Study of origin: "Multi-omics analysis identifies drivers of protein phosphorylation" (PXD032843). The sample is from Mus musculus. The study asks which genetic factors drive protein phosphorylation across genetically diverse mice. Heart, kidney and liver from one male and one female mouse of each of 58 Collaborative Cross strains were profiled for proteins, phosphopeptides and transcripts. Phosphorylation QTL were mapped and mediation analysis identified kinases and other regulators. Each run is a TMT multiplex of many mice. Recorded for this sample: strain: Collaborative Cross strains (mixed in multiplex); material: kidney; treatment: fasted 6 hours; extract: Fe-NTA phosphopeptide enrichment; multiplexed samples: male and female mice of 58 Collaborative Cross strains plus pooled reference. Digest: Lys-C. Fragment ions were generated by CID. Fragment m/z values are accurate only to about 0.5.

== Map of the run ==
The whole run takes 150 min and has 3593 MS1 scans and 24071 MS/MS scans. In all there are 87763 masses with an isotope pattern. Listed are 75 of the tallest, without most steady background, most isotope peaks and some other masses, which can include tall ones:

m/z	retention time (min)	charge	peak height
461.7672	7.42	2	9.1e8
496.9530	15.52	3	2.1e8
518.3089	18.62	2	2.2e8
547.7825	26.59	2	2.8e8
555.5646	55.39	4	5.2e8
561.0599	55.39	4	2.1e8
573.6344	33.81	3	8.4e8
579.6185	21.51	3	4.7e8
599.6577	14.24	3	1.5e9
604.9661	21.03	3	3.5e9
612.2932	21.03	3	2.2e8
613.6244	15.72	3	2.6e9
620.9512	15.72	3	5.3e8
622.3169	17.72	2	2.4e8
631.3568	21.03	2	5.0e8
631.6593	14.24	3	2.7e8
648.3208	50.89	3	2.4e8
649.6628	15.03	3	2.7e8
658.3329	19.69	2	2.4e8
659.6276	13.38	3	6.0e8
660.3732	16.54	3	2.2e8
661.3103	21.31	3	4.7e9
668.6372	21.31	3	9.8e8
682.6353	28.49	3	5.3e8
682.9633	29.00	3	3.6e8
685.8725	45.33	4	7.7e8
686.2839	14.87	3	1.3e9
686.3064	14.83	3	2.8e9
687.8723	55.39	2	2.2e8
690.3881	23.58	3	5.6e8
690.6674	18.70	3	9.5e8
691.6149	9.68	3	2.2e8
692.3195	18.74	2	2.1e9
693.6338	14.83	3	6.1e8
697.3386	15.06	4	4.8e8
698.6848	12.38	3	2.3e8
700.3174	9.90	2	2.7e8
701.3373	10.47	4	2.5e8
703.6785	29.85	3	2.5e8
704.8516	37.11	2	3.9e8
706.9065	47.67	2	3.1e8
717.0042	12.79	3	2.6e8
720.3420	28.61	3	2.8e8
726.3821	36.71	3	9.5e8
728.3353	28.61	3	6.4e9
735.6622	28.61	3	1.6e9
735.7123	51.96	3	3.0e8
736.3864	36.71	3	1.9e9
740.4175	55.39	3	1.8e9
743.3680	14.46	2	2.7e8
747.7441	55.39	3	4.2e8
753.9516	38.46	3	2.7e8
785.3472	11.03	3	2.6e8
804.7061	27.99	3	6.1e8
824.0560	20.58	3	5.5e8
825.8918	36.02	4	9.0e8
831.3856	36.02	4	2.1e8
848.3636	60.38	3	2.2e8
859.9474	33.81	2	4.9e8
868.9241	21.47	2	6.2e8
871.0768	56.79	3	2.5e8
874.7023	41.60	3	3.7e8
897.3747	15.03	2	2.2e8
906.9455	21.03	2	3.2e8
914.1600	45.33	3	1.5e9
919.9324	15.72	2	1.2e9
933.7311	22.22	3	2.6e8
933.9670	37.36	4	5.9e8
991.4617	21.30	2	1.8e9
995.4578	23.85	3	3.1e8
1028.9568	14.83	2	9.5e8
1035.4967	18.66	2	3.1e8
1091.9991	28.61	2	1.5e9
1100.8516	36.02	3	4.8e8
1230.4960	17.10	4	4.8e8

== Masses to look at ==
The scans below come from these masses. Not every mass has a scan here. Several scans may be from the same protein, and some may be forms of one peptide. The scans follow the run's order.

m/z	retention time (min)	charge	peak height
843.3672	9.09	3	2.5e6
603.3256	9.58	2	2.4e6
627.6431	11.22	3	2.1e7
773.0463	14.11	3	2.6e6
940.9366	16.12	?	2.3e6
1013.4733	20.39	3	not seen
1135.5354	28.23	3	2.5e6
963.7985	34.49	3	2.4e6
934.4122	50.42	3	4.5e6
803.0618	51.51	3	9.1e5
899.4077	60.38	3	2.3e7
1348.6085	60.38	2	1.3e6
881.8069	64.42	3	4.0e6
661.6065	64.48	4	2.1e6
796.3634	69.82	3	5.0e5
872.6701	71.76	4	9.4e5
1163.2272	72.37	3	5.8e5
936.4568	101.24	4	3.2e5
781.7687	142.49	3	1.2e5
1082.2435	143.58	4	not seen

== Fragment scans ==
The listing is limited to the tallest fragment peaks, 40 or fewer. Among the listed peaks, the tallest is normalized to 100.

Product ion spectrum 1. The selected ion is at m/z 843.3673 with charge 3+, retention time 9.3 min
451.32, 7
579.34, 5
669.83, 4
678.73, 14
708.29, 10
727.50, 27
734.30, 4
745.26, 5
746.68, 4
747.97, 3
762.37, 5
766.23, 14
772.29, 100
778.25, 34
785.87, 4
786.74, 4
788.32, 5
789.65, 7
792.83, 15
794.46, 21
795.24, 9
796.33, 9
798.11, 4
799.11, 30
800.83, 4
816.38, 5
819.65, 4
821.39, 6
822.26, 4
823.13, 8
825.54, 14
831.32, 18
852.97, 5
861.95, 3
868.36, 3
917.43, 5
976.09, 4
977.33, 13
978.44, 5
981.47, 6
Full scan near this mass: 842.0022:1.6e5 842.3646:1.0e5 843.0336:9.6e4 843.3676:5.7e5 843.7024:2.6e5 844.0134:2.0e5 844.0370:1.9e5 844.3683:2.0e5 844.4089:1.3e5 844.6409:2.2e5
Assignments: 727.50 = y9^2, 678.73 = y8^2, 708.29 = y3, 451.32 = y1, 821.39 = b6, 579.34 = y2, 822.26 = b6 iso1, 734.30 = b5, 861.95 = b14-H3PO4^2
Rank 1: [+304.2071]-SPTSGSSS[+79.9663]PHNS[+79.9663]DDEQK[+304.2071] (about even, 50%); or [+304.2071]-SPTSGSS[+79.9663]SPHNS[+79.9663]DDEQK[+304.2071] (less likely, 15%); or [+304.2071]-S[+79.9663]PTSGSSSPHNS[+79.9663]DDEQK[+304.2071] (less likely, 10%); or [+304.2071]-SPTSGSS[+79.9663]S[+79.9663]PHNSDDEQK[+304.2071] (less likely, 5%)

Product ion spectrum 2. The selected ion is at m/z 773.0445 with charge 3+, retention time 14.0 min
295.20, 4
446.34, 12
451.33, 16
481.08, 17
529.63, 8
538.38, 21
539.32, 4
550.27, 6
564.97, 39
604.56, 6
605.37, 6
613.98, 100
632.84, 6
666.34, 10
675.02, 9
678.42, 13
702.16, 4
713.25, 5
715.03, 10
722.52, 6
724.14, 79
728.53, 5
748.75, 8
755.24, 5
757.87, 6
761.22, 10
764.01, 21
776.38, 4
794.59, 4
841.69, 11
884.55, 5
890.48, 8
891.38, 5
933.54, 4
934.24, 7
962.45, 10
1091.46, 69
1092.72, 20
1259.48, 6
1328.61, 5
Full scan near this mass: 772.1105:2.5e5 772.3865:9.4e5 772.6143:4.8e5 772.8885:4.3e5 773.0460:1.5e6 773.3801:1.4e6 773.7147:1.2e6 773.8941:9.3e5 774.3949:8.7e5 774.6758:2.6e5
Assignments: 613.98 = y8^2, 1091.46 = b8, 564.97 = y8-H3PO4^2, 538.38 = y2, 481.08 = y6-H3PO4^2, 451.33 = y1, 678.42 = y9^2, 446.34 = y5^2, 841.69 = b14-H3PO4^2, 666.34 = y3, 962.45 = b7, 529.63 = y6^2, 890.48 = b14^2, 550.27 = b3, 722.52 = y11-H3PO4^2, 1259.48 = b10, 713.25 = b12-H3PO4^2, 884.55 = y13^2, 1328.61 = b11-H3PO4, 539.32 = y2 iso1, 794.59 = y4
Rank 1: [+304.2071]-ASSPEGEEPAS[+79.9663]PQQSK[+304.2071] (almost certain, 99%)

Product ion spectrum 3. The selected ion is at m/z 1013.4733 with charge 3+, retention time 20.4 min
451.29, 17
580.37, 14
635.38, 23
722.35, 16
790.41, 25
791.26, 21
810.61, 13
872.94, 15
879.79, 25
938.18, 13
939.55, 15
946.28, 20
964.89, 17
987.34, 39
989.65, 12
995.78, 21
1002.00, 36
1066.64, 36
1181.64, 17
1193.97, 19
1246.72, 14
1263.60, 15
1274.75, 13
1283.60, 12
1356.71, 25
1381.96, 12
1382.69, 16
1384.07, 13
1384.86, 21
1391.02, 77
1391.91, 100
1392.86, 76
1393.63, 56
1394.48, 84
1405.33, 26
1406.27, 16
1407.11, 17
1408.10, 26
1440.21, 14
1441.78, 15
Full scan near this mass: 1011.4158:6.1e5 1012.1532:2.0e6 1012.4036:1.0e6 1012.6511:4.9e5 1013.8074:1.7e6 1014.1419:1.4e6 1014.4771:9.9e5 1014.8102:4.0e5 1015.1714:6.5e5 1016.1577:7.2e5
Assignments: 1066.64 = b17^2, 790.41 = y12^2, 635.38 = y3, 451.29 = y1, 722.35 = y4, 1274.75 = b9
Rank 1: [+304.2071]-HEAPSS[+79.9663]PLAGQPC[+57.0215]GDDQNASPSK[+304.2071] (more likely than not, 80%); or [+304.2071]-HEAPSSPLAGQPC[+57.0215]GDDQNAS[+79.9663]PSK[+304.2071] (less likely, 5%); or [+304.2071]-HEAPS[+79.9663]SPLAGQPC[+57.0215]GDDQNASPSK[+304.2071] (less likely, 5%)

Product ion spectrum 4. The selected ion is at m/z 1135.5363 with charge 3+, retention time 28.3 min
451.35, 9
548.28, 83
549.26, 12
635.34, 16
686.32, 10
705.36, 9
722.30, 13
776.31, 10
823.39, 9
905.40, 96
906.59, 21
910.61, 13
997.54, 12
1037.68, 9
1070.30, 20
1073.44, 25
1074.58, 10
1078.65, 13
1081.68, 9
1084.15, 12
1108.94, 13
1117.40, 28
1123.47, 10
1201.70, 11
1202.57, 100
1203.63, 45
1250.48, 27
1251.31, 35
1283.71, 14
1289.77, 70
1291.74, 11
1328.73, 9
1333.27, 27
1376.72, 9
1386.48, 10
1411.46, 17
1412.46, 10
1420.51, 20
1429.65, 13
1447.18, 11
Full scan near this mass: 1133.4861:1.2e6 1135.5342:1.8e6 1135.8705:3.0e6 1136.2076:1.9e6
Assignments: 1202.57 = b9, 905.40 = b6, 548.28 = y2, 1203.63 = b9 iso1, 1250.48 = y23^2, 1333.27 = b25-H2O^2, 1073.44 = b8, 906.59 = b6 iso1, 635.34 = y3, 1283.71 = y11, 722.30 = y4, 910.61 = y6, 549.26 = y2 iso1, 997.54 = y7, 1291.74 = b24^2, 1386.48 = b11, 1074.58 = b8 iso1, 776.31 = b5, 1376.72 = b26-H2O^2, 705.36 = b4, 451.35 = y1, 823.39 = y5
Rank 1: [+304.2071]-EAAEAEPAEPSS[+79.9663]PAAEAEGASASSTSSPK[+304.2071] (more likely than not, 80%); or [+304.2071]-EAAEAEPAEPS[+79.9663]SPAAEAEGASASSTSSPK[+304.2071] (less likely, 10%); or [+304.2071]-EAAEAEPAEPSSPAAEAEGAS[+79.9663]ASSTSSPK[+304.2071] (less likely, 5%)

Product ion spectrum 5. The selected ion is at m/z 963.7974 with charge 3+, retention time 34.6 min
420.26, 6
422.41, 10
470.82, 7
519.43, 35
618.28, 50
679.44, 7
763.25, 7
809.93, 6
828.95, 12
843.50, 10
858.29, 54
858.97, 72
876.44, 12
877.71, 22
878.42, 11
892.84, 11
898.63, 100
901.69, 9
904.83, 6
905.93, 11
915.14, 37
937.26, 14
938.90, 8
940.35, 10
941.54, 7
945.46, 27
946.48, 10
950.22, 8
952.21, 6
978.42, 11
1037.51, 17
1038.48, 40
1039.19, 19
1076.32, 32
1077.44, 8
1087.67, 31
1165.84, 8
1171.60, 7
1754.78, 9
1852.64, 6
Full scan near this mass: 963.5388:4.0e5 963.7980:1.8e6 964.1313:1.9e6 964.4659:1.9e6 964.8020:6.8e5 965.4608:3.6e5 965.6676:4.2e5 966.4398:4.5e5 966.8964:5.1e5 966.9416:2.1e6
Assignments: 858.29 = b12^2 or y13^2, 618.28 = b3-H3PO4, 519.43 = y7^2, 1076.32 = b7-H3PO4, 1087.67 = y17^2, 877.71 = b13-H3PO4^2, 1039.19 = y16^2, 1037.51 = y7, 892.84 = y14-H3PO4^2, 940.35 = y6, 422.41 = y5^2, 843.50 = y5, 1754.78 = b13-H3PO4, 1077.44 = b7-H3PO4 iso1, 470.82 = y6^2, 1852.64 = b13, 809.93 = y12^2, 420.26 = b1
Rank 1: [+304.2071]-DES[+79.9663]PPPS[+79.9663]PPPSYHPPPPPTK[+304.2071] (more likely than not, 80%); or [+304.2071]-DES[+79.9663]PPPSPPPS[+79.9663]YHPPPPPTK[+304.2071] (less likely, 10%)

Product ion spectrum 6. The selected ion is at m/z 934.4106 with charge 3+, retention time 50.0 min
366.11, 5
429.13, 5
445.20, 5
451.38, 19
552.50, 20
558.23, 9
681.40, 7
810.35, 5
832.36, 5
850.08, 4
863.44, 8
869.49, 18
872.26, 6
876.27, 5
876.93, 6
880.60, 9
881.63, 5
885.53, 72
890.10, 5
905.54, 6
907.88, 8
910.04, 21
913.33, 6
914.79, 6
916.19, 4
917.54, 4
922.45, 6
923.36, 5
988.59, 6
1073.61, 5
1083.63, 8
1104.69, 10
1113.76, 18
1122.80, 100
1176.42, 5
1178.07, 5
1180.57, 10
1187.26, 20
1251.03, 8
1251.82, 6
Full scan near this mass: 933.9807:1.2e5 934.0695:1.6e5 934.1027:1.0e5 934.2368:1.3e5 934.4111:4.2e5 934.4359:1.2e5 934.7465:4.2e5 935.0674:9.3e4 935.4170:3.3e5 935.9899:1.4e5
Assignments: 1122.80 = y18^2, 552.50 = y2, 1187.26 = y19^2, 451.38 = y1, 1113.76 = y18-H2O^2, 558.23 = b5, 681.40 = y3, 922.45 = y5-NH3, 1073.61 = y18-H3PO4^2, 810.35 = y4, 429.13 = b4
Rank 1: [+42.0106]-AADEEPDS[+79.9663]PSGALQTAAEEEETK[+304.2071] (more likely than not, 70%); or [+42.0106]-AADEEPDSPS[+79.9663]GALQTAAEEEETK[+304.2071] (less likely, 10%); or [+42.0106]-AADEEPDSPSGALQT[+79.9663]AAEEEETK[+304.2071] (less likely, 5%)

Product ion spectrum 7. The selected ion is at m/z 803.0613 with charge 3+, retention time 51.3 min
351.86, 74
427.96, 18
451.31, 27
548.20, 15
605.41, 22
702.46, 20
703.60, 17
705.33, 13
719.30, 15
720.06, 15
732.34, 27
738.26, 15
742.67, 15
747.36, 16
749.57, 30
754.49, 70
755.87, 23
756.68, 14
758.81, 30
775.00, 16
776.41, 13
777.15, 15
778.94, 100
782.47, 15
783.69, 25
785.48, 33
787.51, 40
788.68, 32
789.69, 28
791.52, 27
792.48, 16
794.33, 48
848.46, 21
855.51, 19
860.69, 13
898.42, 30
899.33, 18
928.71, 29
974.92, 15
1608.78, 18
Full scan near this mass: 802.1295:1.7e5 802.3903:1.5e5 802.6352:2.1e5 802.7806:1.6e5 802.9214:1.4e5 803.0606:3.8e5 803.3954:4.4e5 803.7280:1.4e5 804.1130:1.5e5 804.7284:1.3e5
Assignments: 351.86 = y4^2, 785.48 = y5-H3PO4 or b4, 898.42 = b5, 451.31 = y1, 755.87 = y11^2, 605.41 = y3, 702.46 = y4, 899.33 = b5 iso1, 719.30 = b10^2, 860.69 = y13^2
Rank 1: [+304.2071]-TDS[+79.9663]PLPLEEAST[+79.9663]PPGK[+304.2071] (more likely than not, 65%); or [+304.2071]-TDS[+79.9663]PLPLEEAS[+79.9663]TPPGK[+304.2071] (less likely, 20%)

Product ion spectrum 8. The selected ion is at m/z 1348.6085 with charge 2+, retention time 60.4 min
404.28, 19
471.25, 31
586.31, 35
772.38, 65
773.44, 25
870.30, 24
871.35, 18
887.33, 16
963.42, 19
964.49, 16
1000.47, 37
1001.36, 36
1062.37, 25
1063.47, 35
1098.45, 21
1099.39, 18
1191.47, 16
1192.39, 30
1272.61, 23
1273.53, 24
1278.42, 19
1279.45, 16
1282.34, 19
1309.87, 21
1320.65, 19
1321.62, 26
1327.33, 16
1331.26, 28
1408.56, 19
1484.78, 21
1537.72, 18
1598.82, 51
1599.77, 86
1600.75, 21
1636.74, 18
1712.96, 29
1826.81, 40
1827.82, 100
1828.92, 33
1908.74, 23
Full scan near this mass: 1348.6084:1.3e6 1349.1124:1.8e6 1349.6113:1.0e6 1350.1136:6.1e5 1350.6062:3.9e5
Assignments: 772.38 = y7-H3PO4, 1598.82 = b11, 1826.81 = b13, 1000.47 = y9-H3PO4, 586.31 = y5-H3PO4, 471.25 = y4-H3PO4, 1062.37 = b7, 773.44 = y7-H3PO4 iso1, 870.30 = y7, 1098.45 = y9, 1320.65 = b9, 404.28 = b1, 1278.42 = y11-H3PO4, 963.42 = b6, 1099.39 = y9 iso1, 887.33 = y8-H3PO4, 1191.47 = b8, 1279.45 = y11-H3PO4 iso1
Rank 1: [+304.2071]-VWTSGQVEEYDLDADDINS[+79.9663]R (almost certain, 99%)

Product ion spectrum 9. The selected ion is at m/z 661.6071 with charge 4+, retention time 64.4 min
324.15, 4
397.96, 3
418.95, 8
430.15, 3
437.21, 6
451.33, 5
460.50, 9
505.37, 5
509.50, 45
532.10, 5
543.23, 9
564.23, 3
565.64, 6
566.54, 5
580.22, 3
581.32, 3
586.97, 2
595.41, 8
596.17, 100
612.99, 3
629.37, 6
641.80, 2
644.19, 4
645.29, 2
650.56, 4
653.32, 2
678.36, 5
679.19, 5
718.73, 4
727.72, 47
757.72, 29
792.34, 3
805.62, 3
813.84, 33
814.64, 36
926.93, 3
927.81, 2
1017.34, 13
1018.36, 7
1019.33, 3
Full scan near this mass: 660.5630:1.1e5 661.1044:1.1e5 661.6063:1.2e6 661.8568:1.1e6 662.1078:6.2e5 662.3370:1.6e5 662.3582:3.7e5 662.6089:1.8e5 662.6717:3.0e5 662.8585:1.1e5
Assignments: 596.17 = b5^2, 727.72 = y12^2, 509.50 = y8^2, 813.84 = b9^2, 757.72 = b8^2, 1017.34 = y8, 460.50 = y8-H3PO4^2 or y7^2, 418.95 = b2^2, 1018.36 = y8 iso1, 678.36 = y12-H3PO4^2, 564.23 = y4, 792.34 = y6
Rank 1: [+304.2071]-K[+304.2071]VPEQPPELPQLDS[+79.9663]QHL (almost certain, 99%)

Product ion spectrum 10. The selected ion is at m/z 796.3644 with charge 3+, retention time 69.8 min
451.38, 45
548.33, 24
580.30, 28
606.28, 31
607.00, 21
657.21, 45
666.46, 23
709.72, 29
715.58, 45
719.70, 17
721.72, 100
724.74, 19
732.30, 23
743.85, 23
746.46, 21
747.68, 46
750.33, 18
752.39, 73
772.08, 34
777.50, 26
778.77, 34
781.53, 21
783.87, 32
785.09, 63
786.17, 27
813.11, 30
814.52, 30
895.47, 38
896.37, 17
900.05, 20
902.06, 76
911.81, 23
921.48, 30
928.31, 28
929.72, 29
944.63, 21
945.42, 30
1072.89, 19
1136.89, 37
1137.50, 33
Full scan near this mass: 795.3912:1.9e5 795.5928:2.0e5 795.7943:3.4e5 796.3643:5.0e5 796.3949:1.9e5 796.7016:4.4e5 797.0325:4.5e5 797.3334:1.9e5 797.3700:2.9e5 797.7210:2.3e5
Assignments: 895.47 = b13-H3PO4^2, 1136.89 = b16^2, 606.28 = b8-H3PO4^2, 944.63 = b13^2, 1072.89 = b15^2, 750.33 = b11-H3PO4^2
Rank 1: [+304.2071]-VLDDFYT[+79.9663]ATEGQYQQQP (less likely, 35%); or [+304.2071]-VLDDFYTAT[+79.9663]EGQYQQQP (less likely, 15%)

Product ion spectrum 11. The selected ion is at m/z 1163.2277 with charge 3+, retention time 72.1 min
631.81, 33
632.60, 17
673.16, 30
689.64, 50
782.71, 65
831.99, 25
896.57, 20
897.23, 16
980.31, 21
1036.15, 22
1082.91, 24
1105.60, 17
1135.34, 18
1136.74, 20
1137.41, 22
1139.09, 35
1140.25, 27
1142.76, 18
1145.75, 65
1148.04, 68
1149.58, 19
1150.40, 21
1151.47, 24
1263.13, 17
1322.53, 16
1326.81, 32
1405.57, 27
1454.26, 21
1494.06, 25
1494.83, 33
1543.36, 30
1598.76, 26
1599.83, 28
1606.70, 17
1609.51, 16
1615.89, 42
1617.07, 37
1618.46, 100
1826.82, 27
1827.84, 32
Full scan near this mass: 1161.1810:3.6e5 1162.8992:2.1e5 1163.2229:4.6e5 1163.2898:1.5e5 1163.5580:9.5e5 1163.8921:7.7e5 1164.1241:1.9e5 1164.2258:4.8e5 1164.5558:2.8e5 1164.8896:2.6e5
Assignments: 782.71 = y11-H3PO4^2, 689.64 = y9-H3PO4^2, 631.81 = y8-H3PO4^2, 1326.81 = y19^2, 1827.84 = b13 iso1, 1599.83 = b11 iso1, 1826.82 = b13, 1598.76 = b11, 1494.06 = y23-H3PO4^2, 896.57 = y13-H3PO4^2, 1263.13 = y18^2
Rank 1: [+304.2071]-VWTSGQVEEYDLDADDINS[+79.9663]RVEMK[+304.2071] (more likely than not, 65%)

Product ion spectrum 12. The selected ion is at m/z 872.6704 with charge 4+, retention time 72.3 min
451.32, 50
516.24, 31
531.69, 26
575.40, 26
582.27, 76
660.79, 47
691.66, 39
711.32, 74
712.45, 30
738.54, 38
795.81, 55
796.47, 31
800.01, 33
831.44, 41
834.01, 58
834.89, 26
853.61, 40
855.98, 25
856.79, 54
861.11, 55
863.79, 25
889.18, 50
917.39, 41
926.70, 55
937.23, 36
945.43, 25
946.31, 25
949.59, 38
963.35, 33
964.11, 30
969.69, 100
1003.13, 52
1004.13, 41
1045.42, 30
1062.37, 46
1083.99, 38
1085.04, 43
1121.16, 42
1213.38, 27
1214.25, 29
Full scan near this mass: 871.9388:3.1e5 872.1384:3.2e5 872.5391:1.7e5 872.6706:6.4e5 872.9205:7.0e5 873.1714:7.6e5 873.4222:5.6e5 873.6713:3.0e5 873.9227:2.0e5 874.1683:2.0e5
Assignments: 582.27 = y2, 711.32 = y3, 856.79 = b12^2, 1003.13 = y14^2, 451.32 = y1, 889.18 = y12^2, 1062.37 = b7, 1121.16 = b17^2, 949.59 = b14^2, 738.54 = y9^2, 963.35 = b6, 712.45 = y3 iso1, 1214.25 = y18-H3PO4^2, 1213.38 = y17^2, 575.40 = y7-H3PO4^2, 531.69 = b7^2, 946.31 = b6-NH3, 945.43 = y13^2 or b6-H2O
Rank 1: [+304.2071]-VWTSGQVEEYDLDADDINS[+79.9663]RVEMK[+304.2071] (almost certain, 99%)

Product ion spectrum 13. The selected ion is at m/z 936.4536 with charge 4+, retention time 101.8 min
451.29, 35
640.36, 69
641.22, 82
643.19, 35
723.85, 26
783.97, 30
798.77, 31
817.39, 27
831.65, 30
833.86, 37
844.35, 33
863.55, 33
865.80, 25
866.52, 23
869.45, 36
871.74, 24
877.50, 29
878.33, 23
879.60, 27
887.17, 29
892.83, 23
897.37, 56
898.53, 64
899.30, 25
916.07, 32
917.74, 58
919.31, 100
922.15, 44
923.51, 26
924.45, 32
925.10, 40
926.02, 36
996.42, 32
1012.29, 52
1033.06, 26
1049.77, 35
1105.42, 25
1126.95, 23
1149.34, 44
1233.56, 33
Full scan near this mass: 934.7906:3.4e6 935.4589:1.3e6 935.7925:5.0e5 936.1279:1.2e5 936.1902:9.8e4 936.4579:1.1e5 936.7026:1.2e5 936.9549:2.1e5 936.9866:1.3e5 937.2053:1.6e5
Assignments: 640.36 = y9^2, 897.37 = y14^2, 869.45 = y5, 451.29 = y1, 996.42 = y16^2, 1105.42 = b17-H3PO4^2
Rank 1: [+304.2071]-WNSNDFIDAFAS[+79.9663]PTEVEGVPDPTVM[+15.9949]ATK[+304.2071] (about even, 40%); or [+304.2071]-WNS[+79.9663]NDFIDAFASPTEVEGVPDPTVM[+15.9949]ATK[+304.2071] (less likely, 15%)

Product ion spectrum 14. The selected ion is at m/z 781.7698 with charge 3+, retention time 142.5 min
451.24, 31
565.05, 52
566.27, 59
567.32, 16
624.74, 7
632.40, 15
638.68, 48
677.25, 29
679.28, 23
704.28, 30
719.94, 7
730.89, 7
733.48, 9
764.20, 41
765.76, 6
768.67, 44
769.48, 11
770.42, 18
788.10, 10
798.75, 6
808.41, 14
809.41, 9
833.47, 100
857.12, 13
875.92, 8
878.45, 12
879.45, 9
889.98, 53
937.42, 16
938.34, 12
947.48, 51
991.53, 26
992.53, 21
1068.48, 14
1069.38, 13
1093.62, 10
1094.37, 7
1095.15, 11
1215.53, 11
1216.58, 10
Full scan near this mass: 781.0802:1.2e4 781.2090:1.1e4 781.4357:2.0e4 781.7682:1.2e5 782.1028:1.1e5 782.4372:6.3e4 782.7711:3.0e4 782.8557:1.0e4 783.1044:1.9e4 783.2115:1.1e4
Assignments: 566.27 = y2, 889.98 = b12^2, 565.05 = b7^2, 947.48 = b13^2, 638.68 = b8^2, 768.67 = b10^2, 451.24 = y1, 704.28 = b9^2, 677.25 = y8^2, 991.53 = b6, 679.28 = y3, 937.42 = y5, 567.32 = y2 iso1, 632.40 = b3, 808.41 = y4, 1068.48 = y6, 878.45 = b5, 1215.53 = y7, 1216.58 = y7 iso1, 809.41 = y4 iso1, 733.48 = y9^2, 879.45 = b5 iso1
Rank 1: [+304.2071]-LVDFVIHFMEEIDK[+304.2071] (almost certain, 99%)

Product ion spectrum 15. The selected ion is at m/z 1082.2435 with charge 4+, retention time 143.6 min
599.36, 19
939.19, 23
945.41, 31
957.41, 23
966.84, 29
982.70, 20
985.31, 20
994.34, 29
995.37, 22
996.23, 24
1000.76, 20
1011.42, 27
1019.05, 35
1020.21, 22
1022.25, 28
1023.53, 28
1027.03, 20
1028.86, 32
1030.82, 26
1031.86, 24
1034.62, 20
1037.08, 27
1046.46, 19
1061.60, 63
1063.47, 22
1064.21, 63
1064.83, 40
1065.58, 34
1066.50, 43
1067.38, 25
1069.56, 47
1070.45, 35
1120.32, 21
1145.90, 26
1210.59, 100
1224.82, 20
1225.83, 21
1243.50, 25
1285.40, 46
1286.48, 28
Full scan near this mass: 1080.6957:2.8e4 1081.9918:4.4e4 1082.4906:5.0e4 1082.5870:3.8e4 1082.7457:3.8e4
Assignments: no ion series assigned
Rank 1: not identified

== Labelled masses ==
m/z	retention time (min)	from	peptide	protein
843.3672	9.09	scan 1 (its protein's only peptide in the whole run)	[+304.2071]-SPTSGSSS[+79.9663]PHNS[+79.9663]DDEQK[+304.2071] (uncertain)	Stxbp5, if the peptide is right (rests on one peptide)
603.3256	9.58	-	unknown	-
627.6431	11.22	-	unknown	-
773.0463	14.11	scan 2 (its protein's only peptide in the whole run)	[+304.2071]-ASSPEGEEPAS[+79.9663]PQQSK[+304.2071]	Pard3b (rests on one peptide)
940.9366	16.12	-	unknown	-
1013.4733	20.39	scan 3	[+304.2071]-HEAPSS[+79.9663]PLAGQPC[+57.0215]GDDQNASPSK[+304.2071] (site uncertain)	a variant or close relative of Ncor1
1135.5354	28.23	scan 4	[+304.2071]-EAAEAEPAEPSS[+79.9663]PAAEAEGASASSTSSPK[+304.2071] (site uncertain)	Marcks
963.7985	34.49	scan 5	[+304.2071]-DES[+79.9663]PPPS[+79.9663]PPPSYHPPPPPTK[+304.2071] (site uncertain)	Nhsl3
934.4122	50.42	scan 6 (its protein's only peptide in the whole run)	[+42.0106]-AADEEPDS[+79.9663]PSGALQTAAEEEETK[+304.2071] (site uncertain)	Ddx47 (rests on one peptide)
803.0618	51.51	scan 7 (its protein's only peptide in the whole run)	[+304.2071]-TDS[+79.9663]PLPLEEAST[+79.9663]PPGK[+304.2071] (site uncertain)	Tmem115 (rests on one peptide)
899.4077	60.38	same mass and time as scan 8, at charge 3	[+304.2071]-VWTSGQVEEYDLDADDINS[+79.9663]R	Aqp1
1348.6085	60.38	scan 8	[+304.2071]-VWTSGQVEEYDLDADDINS[+79.9663]R	Aqp1
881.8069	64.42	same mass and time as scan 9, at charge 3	[+304.2071]-K[+304.2071]VPEQPPELPQLDS[+79.9663]QHL	Nucb1
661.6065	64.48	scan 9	[+304.2071]-K[+304.2071]VPEQPPELPQLDS[+79.9663]QHL	Nucb1
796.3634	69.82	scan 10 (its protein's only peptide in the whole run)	[+304.2071]-VLDDFYT[+79.9663]ATEGQYQQQP (only a guess)	Lyn, if the peptide is right (rests on one peptide)
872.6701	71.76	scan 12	[+304.2071]-VWTSGQVEEYDLDADDINS[+79.9663]RVEMK[+304.2071]	Aqp1
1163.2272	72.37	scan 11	[+304.2071]-VWTSGQVEEYDLDADDINS[+79.9663]RVEMK[+304.2071] (uncertain)	Aqp1, if the peptide is right
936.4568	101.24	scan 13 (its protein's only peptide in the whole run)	[+304.2071]-WNSNDFIDAFAS[+79.9663]PTEVEGVPDPTVM[+15.9949]ATK[+304.2071] (only a guess)	Pitpnm1, if the peptide is right (rests on one peptide)
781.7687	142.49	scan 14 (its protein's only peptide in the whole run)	[+304.2071]-LVDFVIHFMEEIDK[+304.2071]	Arpc4 (rests on one peptide)
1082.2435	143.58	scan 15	unknown	-

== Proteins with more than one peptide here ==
- Scans 8 and 12: 2 peptides of Aquaporin-1 (Aqp1, Q02013). These scans cover residues 244-267 of its 269 residues. Scan 11 may belong here too.